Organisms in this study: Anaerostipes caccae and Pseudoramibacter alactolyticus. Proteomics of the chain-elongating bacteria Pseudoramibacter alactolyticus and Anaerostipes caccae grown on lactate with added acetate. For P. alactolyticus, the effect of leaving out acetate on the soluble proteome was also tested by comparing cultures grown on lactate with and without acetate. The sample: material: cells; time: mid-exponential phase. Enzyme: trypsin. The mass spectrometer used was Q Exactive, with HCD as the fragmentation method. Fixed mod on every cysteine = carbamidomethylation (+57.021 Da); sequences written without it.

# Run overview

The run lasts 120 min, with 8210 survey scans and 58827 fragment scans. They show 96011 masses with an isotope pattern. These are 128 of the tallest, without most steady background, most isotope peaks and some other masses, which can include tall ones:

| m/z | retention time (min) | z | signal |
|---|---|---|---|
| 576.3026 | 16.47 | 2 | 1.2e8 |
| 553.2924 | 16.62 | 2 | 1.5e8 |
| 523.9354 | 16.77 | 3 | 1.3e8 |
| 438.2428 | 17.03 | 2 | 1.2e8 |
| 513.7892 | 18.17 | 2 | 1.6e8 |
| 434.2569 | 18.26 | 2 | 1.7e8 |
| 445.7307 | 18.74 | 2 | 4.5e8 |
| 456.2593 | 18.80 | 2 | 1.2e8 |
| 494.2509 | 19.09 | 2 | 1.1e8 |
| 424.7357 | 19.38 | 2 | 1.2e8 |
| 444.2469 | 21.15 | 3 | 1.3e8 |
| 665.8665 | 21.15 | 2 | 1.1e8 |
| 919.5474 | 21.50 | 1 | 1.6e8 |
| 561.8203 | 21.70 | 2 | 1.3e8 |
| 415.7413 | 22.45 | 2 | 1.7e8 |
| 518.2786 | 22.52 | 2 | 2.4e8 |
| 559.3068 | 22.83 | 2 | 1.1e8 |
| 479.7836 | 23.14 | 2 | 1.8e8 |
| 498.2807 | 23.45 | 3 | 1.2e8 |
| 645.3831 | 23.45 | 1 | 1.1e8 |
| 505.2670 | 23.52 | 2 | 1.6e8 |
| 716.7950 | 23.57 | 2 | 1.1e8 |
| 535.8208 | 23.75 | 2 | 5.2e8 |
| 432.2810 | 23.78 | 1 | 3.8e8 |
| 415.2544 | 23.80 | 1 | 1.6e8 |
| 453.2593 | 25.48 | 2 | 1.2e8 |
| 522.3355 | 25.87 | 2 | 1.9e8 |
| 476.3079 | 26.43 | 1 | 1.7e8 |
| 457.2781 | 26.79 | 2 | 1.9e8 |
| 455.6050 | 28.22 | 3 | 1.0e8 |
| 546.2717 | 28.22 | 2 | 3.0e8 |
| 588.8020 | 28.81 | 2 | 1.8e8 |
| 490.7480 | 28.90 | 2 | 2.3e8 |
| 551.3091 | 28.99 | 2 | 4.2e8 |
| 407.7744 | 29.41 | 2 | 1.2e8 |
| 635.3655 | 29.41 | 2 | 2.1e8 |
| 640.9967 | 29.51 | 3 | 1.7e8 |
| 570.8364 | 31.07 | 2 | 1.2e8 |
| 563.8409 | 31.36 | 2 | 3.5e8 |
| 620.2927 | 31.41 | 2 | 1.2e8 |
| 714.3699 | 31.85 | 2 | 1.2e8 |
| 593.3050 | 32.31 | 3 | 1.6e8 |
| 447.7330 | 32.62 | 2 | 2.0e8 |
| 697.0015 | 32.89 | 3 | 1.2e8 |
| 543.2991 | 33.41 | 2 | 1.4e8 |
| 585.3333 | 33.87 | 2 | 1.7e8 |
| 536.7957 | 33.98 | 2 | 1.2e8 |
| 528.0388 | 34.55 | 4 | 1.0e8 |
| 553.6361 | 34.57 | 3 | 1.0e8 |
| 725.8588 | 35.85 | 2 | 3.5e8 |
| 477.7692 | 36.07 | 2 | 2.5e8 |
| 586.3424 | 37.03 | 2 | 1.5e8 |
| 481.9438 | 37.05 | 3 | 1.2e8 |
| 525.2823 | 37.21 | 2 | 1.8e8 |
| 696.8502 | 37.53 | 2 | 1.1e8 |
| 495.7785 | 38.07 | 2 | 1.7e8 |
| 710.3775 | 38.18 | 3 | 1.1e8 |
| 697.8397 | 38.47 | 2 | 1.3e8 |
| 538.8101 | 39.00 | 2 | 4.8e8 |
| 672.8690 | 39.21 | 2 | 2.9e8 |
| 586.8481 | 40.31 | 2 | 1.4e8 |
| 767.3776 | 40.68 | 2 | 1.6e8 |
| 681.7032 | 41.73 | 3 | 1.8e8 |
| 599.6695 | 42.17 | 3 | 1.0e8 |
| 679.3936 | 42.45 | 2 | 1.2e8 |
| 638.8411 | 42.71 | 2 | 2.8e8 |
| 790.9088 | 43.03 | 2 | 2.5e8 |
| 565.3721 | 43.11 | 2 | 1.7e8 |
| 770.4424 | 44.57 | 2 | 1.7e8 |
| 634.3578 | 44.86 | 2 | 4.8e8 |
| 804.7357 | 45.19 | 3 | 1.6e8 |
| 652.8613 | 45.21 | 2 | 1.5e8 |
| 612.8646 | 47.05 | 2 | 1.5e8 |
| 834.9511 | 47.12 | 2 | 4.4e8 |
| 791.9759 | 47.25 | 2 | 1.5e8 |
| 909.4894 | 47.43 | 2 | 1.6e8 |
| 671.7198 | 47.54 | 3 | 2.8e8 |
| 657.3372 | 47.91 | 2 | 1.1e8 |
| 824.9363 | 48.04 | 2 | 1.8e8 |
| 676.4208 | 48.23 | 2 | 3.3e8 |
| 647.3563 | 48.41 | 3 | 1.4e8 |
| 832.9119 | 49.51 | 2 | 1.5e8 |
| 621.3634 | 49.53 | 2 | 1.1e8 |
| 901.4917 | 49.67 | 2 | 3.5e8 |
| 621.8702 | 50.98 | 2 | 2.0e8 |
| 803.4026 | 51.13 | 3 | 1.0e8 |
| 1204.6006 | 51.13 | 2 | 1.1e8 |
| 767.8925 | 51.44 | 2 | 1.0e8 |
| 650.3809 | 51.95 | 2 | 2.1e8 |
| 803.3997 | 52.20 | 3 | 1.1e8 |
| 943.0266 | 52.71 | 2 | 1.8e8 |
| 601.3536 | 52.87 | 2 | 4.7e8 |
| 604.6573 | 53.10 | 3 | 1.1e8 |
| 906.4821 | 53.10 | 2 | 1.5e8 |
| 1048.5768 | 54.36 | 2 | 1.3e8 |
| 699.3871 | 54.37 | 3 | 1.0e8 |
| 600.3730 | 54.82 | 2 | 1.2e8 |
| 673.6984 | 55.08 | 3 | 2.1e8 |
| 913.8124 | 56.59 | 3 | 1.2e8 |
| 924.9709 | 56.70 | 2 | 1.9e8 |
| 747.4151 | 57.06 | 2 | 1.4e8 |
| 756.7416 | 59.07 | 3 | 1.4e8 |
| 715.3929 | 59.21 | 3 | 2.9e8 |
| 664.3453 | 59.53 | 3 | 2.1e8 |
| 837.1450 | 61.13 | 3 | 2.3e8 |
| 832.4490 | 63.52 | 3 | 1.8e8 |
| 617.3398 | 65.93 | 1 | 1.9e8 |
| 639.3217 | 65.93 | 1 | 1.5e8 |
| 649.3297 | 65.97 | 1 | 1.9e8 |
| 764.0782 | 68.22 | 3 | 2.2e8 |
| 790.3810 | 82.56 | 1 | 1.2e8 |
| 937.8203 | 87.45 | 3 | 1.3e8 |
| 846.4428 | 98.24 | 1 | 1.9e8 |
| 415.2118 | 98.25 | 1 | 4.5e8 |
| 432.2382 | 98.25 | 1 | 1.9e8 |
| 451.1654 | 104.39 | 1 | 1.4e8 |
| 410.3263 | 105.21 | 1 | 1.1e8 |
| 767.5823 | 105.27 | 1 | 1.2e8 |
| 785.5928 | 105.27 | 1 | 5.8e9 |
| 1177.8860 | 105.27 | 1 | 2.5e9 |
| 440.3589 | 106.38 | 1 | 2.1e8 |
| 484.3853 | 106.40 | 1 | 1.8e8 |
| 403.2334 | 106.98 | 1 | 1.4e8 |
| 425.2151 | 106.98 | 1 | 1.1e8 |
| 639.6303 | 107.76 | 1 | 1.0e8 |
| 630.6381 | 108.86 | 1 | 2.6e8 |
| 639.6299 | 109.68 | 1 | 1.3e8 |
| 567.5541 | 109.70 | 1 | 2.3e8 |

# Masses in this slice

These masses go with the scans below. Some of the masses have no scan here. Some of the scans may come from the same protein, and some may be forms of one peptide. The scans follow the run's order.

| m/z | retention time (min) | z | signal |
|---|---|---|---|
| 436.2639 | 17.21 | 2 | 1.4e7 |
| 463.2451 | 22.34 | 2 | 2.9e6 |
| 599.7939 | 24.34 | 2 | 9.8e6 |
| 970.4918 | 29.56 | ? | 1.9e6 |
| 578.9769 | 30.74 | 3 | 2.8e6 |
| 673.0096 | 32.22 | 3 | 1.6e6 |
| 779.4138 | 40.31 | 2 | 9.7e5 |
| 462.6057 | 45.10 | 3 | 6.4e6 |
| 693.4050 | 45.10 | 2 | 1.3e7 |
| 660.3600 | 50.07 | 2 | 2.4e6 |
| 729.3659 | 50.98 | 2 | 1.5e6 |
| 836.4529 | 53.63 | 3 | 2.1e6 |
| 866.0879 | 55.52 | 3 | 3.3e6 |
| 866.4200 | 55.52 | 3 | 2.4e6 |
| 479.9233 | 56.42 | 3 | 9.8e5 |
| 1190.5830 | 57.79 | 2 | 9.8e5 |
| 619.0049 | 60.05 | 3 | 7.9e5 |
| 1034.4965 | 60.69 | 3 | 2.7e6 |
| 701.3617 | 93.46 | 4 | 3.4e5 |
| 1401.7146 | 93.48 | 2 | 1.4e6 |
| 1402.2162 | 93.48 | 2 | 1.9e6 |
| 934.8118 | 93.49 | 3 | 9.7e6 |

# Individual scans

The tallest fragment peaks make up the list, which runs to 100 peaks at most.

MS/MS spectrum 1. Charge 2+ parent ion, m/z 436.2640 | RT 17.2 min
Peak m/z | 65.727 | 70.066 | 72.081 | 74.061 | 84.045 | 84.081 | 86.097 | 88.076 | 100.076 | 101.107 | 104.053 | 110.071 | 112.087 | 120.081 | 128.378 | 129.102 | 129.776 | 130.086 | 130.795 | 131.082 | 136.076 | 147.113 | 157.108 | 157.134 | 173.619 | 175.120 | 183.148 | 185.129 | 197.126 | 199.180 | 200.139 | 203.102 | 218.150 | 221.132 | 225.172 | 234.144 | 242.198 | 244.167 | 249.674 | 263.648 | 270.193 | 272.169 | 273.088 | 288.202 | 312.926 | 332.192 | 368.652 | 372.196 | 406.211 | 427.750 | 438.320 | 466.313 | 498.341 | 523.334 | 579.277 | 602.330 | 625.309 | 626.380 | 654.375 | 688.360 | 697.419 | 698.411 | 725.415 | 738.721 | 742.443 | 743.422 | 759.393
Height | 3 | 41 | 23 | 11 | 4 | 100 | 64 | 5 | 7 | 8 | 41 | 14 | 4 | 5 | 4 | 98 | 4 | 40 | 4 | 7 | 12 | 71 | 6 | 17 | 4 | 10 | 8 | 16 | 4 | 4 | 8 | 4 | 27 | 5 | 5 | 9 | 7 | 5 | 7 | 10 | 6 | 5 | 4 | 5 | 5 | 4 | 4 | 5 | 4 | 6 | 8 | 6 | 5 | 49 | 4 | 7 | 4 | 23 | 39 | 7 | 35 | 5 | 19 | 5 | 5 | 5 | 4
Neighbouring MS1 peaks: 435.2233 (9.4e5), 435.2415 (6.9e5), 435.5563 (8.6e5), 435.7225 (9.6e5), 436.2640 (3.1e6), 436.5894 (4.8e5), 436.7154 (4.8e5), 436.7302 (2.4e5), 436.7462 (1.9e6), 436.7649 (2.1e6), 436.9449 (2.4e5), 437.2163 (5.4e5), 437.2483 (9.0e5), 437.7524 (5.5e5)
Peak annotations:
- 70.066: immonium P
- 72.081: immonium V
- 84.081: immonium K-NH3
- 86.097: immonium L/I
- 101.107: immonium K
- 104.053: immonium M
- 112.087: immonium R-NH3
- 129.102: y1-H2O
- 130.086: y1-NH3
- 147.113: y1
- 197.126: int(PV)
- 200.139: y2-H2O
- 218.150: y2
- 242.198: a2
- 270.193: b2
- 406.211: y4
- 427.750: prec-NH3++
- 438.320: a4
- 466.313: b4
- 523.334: b5
- 602.330: y6
- 626.380: a6
- 654.375: b6
- 697.419: a7
- 725.415: b7
Possible sequences:
1) RIPVGMAK | 99%
Protein: short-chain-enoyl-CoA hydratase (crt, E6MHW1, Pseudoramibacter alactolyticus)

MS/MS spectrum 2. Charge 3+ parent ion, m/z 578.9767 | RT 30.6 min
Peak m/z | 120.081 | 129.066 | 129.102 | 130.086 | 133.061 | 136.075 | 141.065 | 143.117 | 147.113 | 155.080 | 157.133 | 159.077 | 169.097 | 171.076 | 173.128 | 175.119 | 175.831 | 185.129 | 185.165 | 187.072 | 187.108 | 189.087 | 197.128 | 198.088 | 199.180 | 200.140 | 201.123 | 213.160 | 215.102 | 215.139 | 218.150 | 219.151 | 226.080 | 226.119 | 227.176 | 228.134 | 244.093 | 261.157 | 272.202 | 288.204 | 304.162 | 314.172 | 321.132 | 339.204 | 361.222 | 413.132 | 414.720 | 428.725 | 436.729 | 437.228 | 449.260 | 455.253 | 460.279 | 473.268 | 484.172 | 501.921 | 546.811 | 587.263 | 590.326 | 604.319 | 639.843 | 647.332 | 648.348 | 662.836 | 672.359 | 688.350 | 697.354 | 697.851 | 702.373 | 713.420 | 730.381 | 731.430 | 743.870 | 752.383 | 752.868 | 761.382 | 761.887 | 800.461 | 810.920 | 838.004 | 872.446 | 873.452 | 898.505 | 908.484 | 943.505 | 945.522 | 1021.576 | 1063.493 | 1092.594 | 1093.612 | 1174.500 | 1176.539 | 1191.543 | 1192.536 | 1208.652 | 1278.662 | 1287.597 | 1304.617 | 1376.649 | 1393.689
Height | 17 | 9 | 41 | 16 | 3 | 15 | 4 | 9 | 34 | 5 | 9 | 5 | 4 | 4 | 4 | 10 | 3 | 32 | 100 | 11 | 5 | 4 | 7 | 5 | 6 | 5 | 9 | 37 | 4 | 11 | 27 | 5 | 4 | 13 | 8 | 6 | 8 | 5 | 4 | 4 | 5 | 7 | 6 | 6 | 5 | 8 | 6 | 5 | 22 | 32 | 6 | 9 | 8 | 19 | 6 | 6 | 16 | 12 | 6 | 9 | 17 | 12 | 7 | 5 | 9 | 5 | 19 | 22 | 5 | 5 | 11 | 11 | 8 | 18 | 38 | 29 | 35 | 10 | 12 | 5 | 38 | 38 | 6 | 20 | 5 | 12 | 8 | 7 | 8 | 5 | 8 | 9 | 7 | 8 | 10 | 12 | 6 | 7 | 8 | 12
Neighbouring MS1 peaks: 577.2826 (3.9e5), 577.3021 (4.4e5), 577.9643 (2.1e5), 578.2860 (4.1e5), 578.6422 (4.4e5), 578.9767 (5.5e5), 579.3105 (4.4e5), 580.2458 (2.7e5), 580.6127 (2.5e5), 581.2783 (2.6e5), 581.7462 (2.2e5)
Peak annotations:
- 129.102: y1-H2O
- 130.086: y1-NH3
- 136.075: immonium Y
- 147.113: y1
- 185.165: a2
- 200.140: y2-H2O
- 201.123: y2-NH3
- 213.160: b2
- 218.150: y2
- 219.151: y2 iso1
- 314.172: int(EIA)
- 460.279: y4
- 546.811: y9++
- 604.319: y10++
- 639.843: y11++
- 688.350: y12-H2O++
- 697.354: y12++
- 697.851: y12++ iso1
- 752.383: y13-H2O++
- 752.868: y13-NH3++
- 761.382: y13++
- 761.887: y13++ iso1
- 810.920: y14++
- 908.484: y7
- 1021.576: y8
- 1092.594: y9
- 1278.662: y11
- 1376.649: y12-NH3
- 1393.689: y12
Possible sequences:
1) IVQDADAIYREEIAK via the M+1 peak | 98%
Protein: GMP synthase [glutamine-hydrolyzing] (guaA, B0MFA5, Anaerostipes caccae)

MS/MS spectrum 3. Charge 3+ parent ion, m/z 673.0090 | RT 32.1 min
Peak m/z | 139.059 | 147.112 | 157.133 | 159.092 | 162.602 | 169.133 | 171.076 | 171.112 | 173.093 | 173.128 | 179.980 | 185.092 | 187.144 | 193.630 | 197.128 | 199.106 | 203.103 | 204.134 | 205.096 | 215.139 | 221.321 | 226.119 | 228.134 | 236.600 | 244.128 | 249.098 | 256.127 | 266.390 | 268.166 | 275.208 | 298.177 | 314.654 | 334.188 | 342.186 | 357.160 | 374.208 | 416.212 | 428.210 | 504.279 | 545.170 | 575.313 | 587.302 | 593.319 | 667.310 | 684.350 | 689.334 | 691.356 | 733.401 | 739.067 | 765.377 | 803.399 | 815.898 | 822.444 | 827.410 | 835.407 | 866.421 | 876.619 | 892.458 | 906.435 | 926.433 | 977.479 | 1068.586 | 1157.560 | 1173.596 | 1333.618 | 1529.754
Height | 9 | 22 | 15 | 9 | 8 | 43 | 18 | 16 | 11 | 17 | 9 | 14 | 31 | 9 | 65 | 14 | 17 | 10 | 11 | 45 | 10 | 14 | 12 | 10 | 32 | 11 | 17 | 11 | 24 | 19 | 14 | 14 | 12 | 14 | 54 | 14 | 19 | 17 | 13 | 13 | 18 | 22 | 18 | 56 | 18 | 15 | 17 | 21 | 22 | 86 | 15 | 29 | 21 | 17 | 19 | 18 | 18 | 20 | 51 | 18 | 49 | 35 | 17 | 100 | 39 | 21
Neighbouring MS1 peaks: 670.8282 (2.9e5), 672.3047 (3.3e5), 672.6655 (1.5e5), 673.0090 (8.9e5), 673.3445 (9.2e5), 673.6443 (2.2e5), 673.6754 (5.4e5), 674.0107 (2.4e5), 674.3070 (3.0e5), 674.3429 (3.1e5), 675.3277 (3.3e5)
Peak annotations:
- 147.112: y1
- 171.112: int(VA)
- 173.093: int(TA)
- 185.092: int(TT-H2O)
- 187.144: a2
- 197.128: b2-H2O
- 199.106: int(TP)
- 203.103: int(TT)
- 215.139: b2
- 244.128: int(DK)
- 268.166: b3-H2O
- 275.208: y2
- 298.177: int(TPV)
- 357.160: int(PVC)
- 575.313: y5
- 587.302: y11++
- 667.310: y12++
- 765.377: y14++
- 815.898: y15++
- 835.407: y7
- 866.421: y16++
- 906.435: y8
- 977.479: y9
- 1173.596: y11
- 1333.618: y12
- 1529.754: y14
Possible sequences:
1) ITATTPVCPVAAMENADKK | 99%
Protein: GMP synthase [glutamine-hydrolyzing] (guaA, B0MFA5, Anaerostipes caccae)

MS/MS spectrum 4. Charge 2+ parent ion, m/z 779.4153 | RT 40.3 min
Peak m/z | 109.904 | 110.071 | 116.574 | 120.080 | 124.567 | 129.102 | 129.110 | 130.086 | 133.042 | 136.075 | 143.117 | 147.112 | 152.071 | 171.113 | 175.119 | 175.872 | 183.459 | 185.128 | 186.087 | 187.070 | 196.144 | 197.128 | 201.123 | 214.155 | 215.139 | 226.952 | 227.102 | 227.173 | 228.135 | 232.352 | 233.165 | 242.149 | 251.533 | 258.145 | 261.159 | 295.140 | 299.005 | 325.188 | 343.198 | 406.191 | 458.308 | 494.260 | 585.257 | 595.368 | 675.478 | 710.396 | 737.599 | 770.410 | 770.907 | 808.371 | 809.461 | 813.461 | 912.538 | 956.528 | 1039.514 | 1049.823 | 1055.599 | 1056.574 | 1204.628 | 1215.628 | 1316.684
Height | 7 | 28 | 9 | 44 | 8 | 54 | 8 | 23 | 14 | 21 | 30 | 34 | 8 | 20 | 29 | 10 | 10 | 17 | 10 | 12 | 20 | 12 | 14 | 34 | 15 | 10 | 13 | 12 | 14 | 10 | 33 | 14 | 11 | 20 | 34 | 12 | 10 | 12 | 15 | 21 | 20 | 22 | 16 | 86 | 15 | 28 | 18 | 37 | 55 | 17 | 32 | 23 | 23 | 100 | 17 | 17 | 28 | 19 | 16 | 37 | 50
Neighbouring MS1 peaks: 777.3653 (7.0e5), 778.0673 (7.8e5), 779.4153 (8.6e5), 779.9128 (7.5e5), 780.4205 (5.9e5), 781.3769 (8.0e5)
Peak annotations:
- 110.071: immonium H
- 120.080: immonium F
- 133.042: immonium C(cam)
- 143.117: int(GL-CO)
- 171.113: int(GL)
- 175.119: y1
- 197.128: int(LT-H2O)
- 214.155: a2
- 215.139: int(LT)
- 227.173: int(LL)
- 242.149: b2
- 325.188: b3-H2O
- 343.198: b3
- 458.308: y4
- 595.368: y5
- 710.396: y6
- 770.410: prec-H2O++
- 770.907: prec-NH3++
- 809.461: y7
- 956.528: y8
- 1055.599: y9
- 1215.628: y10
- 1316.684: y11
Possible sequences:
1) QLTCVFVDHGLLR | 99%
Protein: GMP synthase [glutamine-hydrolyzing] (guaA, B0MFA5, Anaerostipes caccae)

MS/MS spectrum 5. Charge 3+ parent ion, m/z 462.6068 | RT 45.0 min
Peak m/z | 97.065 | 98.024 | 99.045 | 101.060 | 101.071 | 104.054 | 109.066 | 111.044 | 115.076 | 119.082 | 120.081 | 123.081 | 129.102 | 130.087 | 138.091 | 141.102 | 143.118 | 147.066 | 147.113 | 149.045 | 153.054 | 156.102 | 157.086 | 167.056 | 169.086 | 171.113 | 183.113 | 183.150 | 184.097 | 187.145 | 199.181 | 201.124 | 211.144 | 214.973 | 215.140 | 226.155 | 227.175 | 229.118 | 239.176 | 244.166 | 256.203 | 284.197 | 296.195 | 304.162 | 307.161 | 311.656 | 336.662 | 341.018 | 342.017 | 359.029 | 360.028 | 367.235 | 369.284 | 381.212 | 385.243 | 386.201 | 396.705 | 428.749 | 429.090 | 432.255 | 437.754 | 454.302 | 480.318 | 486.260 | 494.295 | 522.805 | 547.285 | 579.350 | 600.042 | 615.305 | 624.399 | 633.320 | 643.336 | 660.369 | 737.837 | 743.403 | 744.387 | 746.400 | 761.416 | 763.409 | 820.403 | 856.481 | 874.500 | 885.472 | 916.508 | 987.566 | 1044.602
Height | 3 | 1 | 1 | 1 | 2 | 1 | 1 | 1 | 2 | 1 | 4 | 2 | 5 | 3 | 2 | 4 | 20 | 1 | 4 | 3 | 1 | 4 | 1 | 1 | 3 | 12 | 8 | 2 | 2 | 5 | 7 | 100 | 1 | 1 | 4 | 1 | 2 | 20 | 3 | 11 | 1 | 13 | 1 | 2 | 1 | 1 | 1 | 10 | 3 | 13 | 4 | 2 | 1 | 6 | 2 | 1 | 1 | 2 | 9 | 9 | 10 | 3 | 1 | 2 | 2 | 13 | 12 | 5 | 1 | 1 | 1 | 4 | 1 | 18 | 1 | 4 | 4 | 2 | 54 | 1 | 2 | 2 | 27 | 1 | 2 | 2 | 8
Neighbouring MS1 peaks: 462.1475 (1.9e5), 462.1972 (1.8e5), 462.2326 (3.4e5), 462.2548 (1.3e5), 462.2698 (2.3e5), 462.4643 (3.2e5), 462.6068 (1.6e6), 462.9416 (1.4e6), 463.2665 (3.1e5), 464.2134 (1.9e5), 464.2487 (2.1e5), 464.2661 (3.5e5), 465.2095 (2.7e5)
Peak annotations:
- 129.102: y1-H2O
- 130.087: y1-NH3
- 143.118: int(IG-CO)
- 147.113: y1
- 171.113: int(IG)
- 187.145: int(IT-CO)
- 199.181: int(LI-CO)
- 201.124: a2
- 215.140: int(IT)
- 227.175: int(LI)
- 229.118: b2
- 284.197: int(LIG)
- 381.212: y6++
- 385.243: int(GIIT)
- 428.749: y7-H2O++
- 432.255: y3
- 437.754: y7++
- 494.295: y8++
- 522.805: y9++
- 547.285: y4
- 579.350: y10++
- 643.336: y5-NH3
- 660.369: y5
- 743.403: y6-H2O
- 744.387: y6-NH3
- 761.416: y6
- 856.481: y7-H2O
- 874.500: y7
- 1044.602: y9
Possible sequences:
1) DLIGIITIDREK | 99%
Protein: short-chain-enoyl-CoA hydratase (crt, E6MHW1, Pseudoramibacter alactolyticus)

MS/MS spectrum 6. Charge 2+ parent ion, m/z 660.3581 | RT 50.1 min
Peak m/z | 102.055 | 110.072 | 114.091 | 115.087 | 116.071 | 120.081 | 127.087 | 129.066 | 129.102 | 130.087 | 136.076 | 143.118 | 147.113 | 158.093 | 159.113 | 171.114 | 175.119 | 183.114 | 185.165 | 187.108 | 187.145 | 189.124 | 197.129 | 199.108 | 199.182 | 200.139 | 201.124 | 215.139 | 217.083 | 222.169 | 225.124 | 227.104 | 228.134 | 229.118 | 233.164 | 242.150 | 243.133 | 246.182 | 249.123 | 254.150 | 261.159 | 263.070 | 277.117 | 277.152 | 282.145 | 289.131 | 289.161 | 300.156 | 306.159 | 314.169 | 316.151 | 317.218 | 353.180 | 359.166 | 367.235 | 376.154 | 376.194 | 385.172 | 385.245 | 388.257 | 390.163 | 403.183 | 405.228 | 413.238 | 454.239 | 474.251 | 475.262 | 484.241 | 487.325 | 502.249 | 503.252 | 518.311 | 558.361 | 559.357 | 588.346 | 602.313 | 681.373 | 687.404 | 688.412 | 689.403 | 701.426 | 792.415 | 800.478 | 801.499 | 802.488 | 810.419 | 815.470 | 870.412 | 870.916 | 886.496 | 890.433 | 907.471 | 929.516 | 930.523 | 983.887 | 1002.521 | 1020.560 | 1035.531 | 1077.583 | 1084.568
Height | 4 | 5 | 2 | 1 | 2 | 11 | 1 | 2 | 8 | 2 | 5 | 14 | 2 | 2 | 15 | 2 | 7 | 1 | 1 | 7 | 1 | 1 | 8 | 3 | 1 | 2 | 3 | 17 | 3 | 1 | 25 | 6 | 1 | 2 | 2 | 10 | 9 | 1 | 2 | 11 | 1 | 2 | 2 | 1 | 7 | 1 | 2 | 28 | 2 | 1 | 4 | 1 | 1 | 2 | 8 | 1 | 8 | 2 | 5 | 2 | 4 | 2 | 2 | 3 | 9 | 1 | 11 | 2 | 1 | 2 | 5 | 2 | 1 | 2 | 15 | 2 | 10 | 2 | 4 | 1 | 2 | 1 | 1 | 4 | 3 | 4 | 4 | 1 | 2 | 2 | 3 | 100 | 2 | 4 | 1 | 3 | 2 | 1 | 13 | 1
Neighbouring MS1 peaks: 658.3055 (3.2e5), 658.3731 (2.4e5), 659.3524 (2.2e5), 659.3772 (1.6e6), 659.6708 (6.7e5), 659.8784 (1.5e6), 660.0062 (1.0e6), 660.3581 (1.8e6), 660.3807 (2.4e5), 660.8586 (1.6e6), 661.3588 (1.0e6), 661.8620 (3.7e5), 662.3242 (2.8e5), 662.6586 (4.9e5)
Peak annotations:
- 102.055: a1
- 136.076: immonium Y
- 143.118: int(LG-CO)
- 158.093: y1-NH3
- 171.114: int(LG)
- 175.119: y1
- 199.108: int(PE-CO)
- 215.139: a2
- 225.124: b2-H2O
- 227.104: int(PE)
- 243.133: b2
- 282.145: b3-H2O
- 289.131: y2-NH3
- 300.156: b3
- 306.159: y2
- 385.245: a4
- 390.163: int(PEY)
- 405.228: y3
- 413.238: b4
- 454.239: y7++
- 503.252: int(IPEY)
- 518.311: y4
- 681.373: y5
- 792.415: y6-H2O
- 810.419: y6
- 890.433: y7-NH3
- 907.471: y7
- 1020.560: y8
- 1077.583: y9
Possible sequences:
1) ELGIPEYLVMR | 99%
Protein: GMP synthase [glutamine-hydrolyzing] (guaA, B0MFA5, Anaerostipes caccae)
Probably mixed in: GALFEIEAVAAVK/2 at m/z 659.38, with b2 129.066, y1 147.113, b3 242.150, y2 246.182, y3 317.218, y4 388.257, y5 487.325, y6 558.361, y7 687.404

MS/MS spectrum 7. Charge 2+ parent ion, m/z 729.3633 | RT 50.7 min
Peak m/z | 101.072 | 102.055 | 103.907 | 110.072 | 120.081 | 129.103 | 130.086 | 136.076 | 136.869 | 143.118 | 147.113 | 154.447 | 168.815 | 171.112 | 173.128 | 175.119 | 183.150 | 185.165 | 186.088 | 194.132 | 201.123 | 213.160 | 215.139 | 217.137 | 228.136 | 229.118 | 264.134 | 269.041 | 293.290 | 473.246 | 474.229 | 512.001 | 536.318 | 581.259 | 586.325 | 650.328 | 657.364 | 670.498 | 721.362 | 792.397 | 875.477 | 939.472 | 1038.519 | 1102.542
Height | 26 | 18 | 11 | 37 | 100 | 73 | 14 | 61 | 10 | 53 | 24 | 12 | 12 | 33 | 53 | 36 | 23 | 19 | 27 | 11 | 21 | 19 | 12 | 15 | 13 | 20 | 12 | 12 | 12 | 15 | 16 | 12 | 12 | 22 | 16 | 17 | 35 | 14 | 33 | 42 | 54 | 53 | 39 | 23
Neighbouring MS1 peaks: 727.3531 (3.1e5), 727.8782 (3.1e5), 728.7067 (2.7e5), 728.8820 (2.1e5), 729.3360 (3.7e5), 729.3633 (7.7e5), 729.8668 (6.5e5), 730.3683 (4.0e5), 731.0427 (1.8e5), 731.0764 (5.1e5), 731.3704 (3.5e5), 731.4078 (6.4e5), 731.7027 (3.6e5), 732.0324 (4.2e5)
Peak annotations:
- 101.072: immonium Q
- 120.081: immonium F
- 136.076: immonium Y
- 143.118: a2
- 171.112: b2
- 175.119: y1
- 228.136: b3
- 473.246: y4-CH4SO
- 650.328: y5
- 657.364: y6-CH4SO
- 721.362: y6
- 792.397: y7
- 875.477: y8-CH4SO
- 939.472: y8
- 1102.542: y9
Possible sequences:
1) GLGQYFAALTNM[Oxidation]R | 99%
Protein: GMP synthase [glutamine-hydrolyzing] (guaA, B0MFA5, Anaerostipes caccae)

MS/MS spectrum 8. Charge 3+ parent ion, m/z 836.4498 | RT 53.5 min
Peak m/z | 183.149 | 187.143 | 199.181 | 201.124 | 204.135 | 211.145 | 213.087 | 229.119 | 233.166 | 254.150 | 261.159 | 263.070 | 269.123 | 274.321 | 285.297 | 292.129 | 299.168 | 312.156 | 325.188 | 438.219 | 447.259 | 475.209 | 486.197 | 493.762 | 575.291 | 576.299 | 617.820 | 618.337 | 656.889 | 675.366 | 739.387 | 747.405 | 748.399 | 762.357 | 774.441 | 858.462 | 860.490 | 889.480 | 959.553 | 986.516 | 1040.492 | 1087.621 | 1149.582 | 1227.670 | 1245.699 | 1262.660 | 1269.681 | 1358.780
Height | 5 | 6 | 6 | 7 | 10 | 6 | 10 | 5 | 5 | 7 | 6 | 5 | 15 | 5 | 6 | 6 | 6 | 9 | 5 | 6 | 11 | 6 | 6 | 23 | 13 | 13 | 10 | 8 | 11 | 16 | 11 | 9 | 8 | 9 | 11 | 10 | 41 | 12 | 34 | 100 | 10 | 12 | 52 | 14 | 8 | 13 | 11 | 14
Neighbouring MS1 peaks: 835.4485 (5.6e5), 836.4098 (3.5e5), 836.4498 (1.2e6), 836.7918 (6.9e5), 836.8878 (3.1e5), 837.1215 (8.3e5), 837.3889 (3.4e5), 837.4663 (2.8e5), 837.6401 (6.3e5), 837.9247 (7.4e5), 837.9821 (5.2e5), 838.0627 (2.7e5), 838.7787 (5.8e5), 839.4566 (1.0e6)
Peak annotations:
- 201.124: int(VE-CO)
- 204.135: y2
- 213.087: int(PD)
- 229.119: int(VE)
- 233.166: int(FL-CO)
- 261.159: int(FL)
- 312.156: int(PDV)
- 447.259: y5
- 493.762: y10++
- 575.291: y11++
- 576.299: y6
- 675.366: y7
- 747.405: b7
- 774.441: y8
- 858.462: b16-H2O++
- 860.490: b8
- 889.480: y9
- 959.553: b9
- 986.516: y10
- 1087.621: b10
- 1149.582: y11
- 1227.670: b12-H2O
- 1245.699: b12
- 1262.660: y12
- 1358.780: b13
Possible sequences:
1) KIGSVDFLVQGTIYPDVVESGVGK | 99%
Protein: GMP synthase [glutamine-hydrolyzing] (guaA, B0MFA5, Anaerostipes caccae)

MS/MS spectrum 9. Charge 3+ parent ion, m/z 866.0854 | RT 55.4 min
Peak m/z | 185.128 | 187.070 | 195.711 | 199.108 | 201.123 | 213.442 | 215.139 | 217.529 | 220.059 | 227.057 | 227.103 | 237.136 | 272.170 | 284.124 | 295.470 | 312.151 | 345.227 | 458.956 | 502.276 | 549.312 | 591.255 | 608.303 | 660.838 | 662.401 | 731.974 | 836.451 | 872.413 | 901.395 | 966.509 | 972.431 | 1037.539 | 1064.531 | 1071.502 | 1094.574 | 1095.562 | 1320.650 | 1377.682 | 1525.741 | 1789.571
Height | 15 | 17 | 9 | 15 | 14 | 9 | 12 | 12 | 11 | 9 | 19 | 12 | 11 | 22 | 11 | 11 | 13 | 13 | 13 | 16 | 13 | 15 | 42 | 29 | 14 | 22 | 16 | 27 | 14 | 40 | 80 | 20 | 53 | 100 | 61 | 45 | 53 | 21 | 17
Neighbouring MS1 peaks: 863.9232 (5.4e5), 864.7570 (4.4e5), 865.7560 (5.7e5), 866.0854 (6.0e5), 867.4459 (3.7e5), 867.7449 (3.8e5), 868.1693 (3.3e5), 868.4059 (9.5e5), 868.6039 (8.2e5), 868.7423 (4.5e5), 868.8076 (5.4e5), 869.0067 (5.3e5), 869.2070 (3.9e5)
Peak annotations:
- 187.070: int(EG)
- 199.108: int(PE-CO)
- 227.103: int(PE)
- 284.124: int(GPE)
- 549.312: y4
- 660.838: y11++
- 662.401: y5
- 901.395: b8
- 972.431: b9
- 1037.539: y8
- 1071.502: b10
- 1094.574: y9
- 1320.650: y11
- 1377.682: y12
Possible sequences:
1) KNEGDEVEAVFGPEGPYDLNFIR via the M+1 peak | 90%
Protein: GMP synthase [glutamine-hydrolyzing] (guaA, B0MFA5, Anaerostipes caccae)

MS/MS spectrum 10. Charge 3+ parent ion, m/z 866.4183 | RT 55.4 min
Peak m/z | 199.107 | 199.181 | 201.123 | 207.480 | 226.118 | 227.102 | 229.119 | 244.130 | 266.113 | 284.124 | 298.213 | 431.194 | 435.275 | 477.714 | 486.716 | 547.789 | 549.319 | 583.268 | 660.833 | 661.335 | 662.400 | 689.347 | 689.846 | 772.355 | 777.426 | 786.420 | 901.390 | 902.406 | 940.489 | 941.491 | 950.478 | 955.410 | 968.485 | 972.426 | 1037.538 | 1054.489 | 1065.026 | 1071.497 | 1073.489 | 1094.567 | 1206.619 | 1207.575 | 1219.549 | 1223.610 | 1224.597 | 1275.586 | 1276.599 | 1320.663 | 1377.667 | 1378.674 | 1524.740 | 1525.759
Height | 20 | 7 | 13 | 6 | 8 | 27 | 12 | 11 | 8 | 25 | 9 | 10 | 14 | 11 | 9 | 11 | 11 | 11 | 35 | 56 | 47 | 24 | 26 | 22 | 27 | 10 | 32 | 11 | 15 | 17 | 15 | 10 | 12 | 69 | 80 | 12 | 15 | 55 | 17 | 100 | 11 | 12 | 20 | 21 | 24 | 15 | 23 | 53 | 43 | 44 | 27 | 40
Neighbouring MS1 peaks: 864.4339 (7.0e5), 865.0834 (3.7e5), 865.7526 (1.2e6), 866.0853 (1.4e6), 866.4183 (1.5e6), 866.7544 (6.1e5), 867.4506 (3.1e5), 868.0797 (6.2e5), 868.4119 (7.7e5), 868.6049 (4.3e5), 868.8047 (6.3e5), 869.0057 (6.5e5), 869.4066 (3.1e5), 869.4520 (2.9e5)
Peak annotations:
- 199.107: int(PE-CO)
- 201.123: int(EV-CO)
- 226.118: b2-NH3
- 227.102: int(PE)
- 229.119: int(EV)
- 266.113: int(GPE-H2O)
- 284.124: int(GPE)
- 431.194: int(FGPE)
- 435.275: y3
- 477.714: b9-H2O++
- 486.716: b9++
- 547.789: y9++
- 549.319: y4
- 660.833: y11++
- 661.335: y11++ iso1
- 662.400: y5
- 689.347: y12++
- 689.846: y12++ iso1
- 772.355: b7
- 777.426: y6
- 901.390: b8
- 940.489: y7
- 941.491: y7 iso1
- 955.410: b9-NH3
- 972.426: b9
- 1037.538: y8
- 1071.497: b10
- 1094.567: y9
- 1223.610: y10
- 1275.586: b12
- 1276.599: b12 iso1
- 1320.663: y11
- 1377.667: y12
- 1378.674: y12 iso1
- 1524.740: y13
Possible sequences:
1) KNEGDEVEAVFGPEGPYDLNFIR via the M+2 peak | 99%
Protein: GMP synthase [glutamine-hydrolyzing] (guaA, B0MFA5, Anaerostipes caccae)

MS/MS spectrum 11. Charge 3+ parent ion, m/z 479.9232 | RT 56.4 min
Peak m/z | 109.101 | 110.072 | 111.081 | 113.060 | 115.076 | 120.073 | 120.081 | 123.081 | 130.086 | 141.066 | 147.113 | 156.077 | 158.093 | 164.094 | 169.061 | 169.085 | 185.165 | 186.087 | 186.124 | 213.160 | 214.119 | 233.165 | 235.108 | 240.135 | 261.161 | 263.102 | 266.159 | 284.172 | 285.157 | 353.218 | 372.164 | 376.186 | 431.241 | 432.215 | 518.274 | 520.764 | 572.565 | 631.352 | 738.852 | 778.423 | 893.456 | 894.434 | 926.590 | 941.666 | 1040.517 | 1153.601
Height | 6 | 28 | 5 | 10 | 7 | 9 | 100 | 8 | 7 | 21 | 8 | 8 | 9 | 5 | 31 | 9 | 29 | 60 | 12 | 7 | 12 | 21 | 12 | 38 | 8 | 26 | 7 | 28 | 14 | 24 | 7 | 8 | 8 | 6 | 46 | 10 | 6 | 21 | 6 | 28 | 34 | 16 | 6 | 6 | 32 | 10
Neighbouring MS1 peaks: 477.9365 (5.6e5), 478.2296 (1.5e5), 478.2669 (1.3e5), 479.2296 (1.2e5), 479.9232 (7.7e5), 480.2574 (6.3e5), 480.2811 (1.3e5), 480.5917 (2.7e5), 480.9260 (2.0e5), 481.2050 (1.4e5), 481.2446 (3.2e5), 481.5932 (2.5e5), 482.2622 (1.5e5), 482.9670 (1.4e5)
Peak annotations:
- 110.072: immonium H
- 120.081: immonium F
- 130.086: y1-NH3
- 147.113: y1
- 158.093: a2
- 169.061: b2-NH3
- 185.165: int(VI-CO)
- 186.087: b2
- 186.124: int(NV-CO)
- 213.160: int(VI)
- 214.119: int(NV)
- 233.165: int(IF-CO)
- 235.108: int(SF)
- 261.161: int(IF)
- 263.102: int(FD)
- 266.159: y2-H2O
- 284.172: y2
- 285.157: b3
- 372.164: int(SFH)
- 376.186: int(IFD)
- 431.241: y3
- 518.274: y4
- 520.764: y8++
- 631.352: y5
- 778.423: y6
- 893.456: y7
- 1040.517: y8
- 1153.601: y9
Possible sequences:
1) ANVIFDFISFHK | 99%
Protein: LysM domain protein (ANACAC_02860, B0MH98, Anaerostipes caccae)

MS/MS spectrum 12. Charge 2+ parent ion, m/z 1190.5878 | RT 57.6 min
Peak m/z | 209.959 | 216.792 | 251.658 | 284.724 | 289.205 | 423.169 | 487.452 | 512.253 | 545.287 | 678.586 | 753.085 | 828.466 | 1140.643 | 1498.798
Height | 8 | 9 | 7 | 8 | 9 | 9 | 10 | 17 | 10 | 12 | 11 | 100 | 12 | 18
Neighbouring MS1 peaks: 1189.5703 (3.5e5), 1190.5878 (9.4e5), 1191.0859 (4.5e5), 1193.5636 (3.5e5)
Peak annotations:
- 512.253: int(PWEV)
- 828.466: y7
- 1140.643: y10
- 1498.798: y14
Possible sequences:
1) AVNTSDFM[Oxidation]TADAAQIPWEVLGK | 60%
Protein: GMP synthase [glutamine-hydrolyzing] (guaA, B0MFA5, Anaerostipes caccae), if the peptide is right

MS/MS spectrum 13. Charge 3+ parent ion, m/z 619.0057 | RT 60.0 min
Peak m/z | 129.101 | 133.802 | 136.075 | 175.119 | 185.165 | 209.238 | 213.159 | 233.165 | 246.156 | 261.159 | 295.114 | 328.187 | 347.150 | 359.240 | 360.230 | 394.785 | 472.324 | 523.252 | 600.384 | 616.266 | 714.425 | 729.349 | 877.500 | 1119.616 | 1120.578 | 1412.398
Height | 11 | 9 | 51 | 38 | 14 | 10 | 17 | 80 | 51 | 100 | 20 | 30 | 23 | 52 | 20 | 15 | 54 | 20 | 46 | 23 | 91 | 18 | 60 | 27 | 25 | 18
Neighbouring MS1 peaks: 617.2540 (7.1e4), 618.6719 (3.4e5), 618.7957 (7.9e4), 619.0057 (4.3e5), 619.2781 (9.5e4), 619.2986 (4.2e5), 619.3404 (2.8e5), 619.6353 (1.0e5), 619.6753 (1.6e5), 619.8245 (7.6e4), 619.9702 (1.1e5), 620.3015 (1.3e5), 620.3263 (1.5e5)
Peak annotations:
- 136.075: immonium Y
- 175.119: y1
- 185.165: int(LV-CO)
- 213.159: int(LV)
- 233.165: a2
- 246.156: y2
- 261.159: b2
- 328.187: int(VLD)
- 359.240: y3
- 360.230: b3
- 472.324: y4
- 600.384: y5
- 714.425: y6
Possible sequences:
1) FLVLDFGGQYNQLIAR via the M+1 peak | 98%
Protein: GMP synthase [glutamine-hydrolyzing] (guaA, B0MFA5, Anaerostipes caccae)

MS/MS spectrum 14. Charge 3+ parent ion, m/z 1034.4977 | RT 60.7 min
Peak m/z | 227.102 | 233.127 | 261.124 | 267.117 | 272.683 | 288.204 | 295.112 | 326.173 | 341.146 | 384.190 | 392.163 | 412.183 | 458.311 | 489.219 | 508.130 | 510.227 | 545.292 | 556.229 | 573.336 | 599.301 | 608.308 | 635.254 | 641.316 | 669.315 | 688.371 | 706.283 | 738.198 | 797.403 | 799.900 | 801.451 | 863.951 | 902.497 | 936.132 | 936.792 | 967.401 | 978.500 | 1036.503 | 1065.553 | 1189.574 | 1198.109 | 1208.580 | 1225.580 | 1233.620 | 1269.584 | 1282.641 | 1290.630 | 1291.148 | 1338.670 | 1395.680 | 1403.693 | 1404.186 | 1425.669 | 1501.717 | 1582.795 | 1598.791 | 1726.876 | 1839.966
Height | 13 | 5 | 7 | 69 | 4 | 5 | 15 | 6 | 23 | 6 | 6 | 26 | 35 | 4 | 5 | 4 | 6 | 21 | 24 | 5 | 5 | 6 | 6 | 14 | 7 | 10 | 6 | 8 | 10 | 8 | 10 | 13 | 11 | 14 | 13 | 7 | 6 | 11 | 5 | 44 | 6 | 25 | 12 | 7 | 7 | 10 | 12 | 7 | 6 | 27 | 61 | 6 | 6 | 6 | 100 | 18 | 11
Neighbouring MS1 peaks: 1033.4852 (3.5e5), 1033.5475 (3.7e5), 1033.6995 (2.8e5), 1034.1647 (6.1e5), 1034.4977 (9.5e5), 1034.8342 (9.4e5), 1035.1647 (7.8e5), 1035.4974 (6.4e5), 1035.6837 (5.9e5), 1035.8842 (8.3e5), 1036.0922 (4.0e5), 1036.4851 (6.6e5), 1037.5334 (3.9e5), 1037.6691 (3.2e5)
Peak annotations: none made
Possible sequences: unidentified

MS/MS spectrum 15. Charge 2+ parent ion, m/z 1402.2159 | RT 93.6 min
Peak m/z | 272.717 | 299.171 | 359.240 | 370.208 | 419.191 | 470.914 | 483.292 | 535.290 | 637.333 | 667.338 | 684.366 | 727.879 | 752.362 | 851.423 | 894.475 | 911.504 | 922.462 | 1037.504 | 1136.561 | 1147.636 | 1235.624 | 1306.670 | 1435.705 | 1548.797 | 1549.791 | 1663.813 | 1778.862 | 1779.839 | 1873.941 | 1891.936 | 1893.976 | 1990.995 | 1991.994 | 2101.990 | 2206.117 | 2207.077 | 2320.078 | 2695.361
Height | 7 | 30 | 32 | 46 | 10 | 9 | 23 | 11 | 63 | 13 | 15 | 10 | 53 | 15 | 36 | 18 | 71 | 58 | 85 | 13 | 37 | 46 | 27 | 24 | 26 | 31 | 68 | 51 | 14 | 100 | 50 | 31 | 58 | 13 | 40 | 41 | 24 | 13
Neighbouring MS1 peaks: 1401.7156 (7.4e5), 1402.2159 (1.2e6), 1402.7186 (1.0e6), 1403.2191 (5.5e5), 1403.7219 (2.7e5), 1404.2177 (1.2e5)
Peak annotations:
- 299.171: b3
- 359.240: y3
- 370.208: b4
- 483.292: b5
- 637.333: y5
- 667.338: b7-NH3
- 684.366: b7
- 752.362: y6
- 851.423: y7
- 894.475: b9-NH3
- 911.504: b9
- 922.462: y8
- 1037.504: y9
- 1136.561: y10
- 1235.624: y11
- 1306.670: y12
- 1435.705: y13
- 1548.797: y14
- 1549.791: b15-H2O
- 1663.813: y15
- 1778.862: y16
- 1873.941: y17-H2O
- 1891.936: y17
- 1990.995: y18
- 1991.994: y18 iso1
- 2101.990: y19-NH3
- 2206.117: y20
Possible sequences:
1) ALNALNSQVLDDLEAVVDAVDYDAIR via the M+1 peak | 99%
Protein: short-chain-enoyl-CoA hydratase (crt, E6MHW1, Pseudoramibacter alactolyticus)

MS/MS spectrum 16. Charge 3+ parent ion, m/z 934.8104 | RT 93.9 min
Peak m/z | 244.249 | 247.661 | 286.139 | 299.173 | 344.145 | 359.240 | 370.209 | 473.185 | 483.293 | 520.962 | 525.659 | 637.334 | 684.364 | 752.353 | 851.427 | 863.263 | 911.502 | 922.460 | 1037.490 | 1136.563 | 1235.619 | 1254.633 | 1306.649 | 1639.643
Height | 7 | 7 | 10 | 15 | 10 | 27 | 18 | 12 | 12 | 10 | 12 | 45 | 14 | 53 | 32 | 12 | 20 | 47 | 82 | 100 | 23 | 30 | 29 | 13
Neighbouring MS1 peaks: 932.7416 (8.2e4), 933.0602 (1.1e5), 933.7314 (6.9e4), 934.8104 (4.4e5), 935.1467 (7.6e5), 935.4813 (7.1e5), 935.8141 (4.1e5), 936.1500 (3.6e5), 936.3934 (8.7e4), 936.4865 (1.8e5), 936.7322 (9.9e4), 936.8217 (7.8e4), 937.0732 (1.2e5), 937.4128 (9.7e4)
Peak annotations:
- 286.139: int(VDA)
- 299.173: b3
- 344.145: int(LDD)
- 359.240: y3
- 370.209: b4
- 473.185: int(DDLE)
- 483.293: b5
- 637.334: y5
- 684.364: b7
- 752.353: y6
- 851.427: y7
- 911.502: b9
- 922.460: y8
- 1037.490: y9
- 1136.563: y10
- 1235.619: y11
- 1254.633: b12
- 1306.649: y12
Possible sequences:
1) ALNALNSQVLDDLEAVVDAVDYDAIR | 99%
Protein: short-chain-enoyl-CoA hydratase (crt, E6MHW1, Pseudoramibacter alactolyticus)

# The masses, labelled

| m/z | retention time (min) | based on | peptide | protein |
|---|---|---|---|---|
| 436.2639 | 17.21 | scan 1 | RIPVGMAK | crt |
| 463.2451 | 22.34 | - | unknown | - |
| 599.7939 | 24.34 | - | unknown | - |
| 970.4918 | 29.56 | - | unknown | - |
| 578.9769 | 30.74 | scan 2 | IVQDADAIYREEIAK via the M+1 peak | guaA |
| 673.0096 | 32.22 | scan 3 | ITATTPVCPVAAMENADKK | guaA |
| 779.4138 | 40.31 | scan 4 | QLTCVFVDHGLLR | guaA |
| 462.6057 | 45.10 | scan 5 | DLIGIITIDREK | crt |
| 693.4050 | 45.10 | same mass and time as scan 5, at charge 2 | DLIGIITIDREK | crt |
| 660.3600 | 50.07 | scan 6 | ELGIPEYLVMR | guaA |
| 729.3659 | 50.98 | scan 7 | GLGQYFAALTNM[Oxidation]R | guaA |
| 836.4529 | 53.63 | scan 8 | KIGSVDFLVQGTIYPDVVESGVGK | guaA |
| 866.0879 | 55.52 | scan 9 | KNEGDEVEAVFGPEGPYDLNFIR via the M+1 peak | guaA |
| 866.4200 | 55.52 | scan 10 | KNEGDEVEAVFGPEGPYDLNFIR via the M+2 peak | guaA |
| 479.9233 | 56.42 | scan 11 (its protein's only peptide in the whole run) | ANVIFDFISFHK | LysM domain protein (B0MH98) (rests on one peptide) |
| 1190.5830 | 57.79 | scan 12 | AVNTSDFM[Oxidation]TADAAQIPWEVLGK (uncertain) | guaA, if the peptide is right |
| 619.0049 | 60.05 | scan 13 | FLVLDFGGQYNQLIAR via the M+1 peak | guaA |
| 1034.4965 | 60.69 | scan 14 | unknown | - |
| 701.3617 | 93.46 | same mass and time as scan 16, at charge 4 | ALNALNSQVLDDLEAVVDAVDYDAIR | crt |
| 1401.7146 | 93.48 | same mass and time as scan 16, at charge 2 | ALNALNSQVLDDLEAVVDAVDYDAIR | crt |
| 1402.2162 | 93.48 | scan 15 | ALNALNSQVLDDLEAVVDAVDYDAIR via the M+1 peak | crt |
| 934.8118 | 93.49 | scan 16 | ALNALNSQVLDDLEAVVDAVDYDAIR | crt |

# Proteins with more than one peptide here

- Scans 1, 5, 15 and 16: 3 peptides of short-chain-enoyl-CoA hydratase (crt, E6MHW1, Pseudoramibacter alactolyticus). These scans cover residues 10-47 and 149-156 of its 258 residues.
- Scans 2, 3, 4, 6, 7, 8, 9, 10 and 13: 8 peptides of GMP synthase [glutamine-hydrolyzing] (guaA, B0MFA5, Anaerostipes caccae). These scans cover residues 6-21, 144-162, 242-277, 315-338, 378-388, 411-425 and 431-443 of its 513 residues. Scan 12 may belong here too.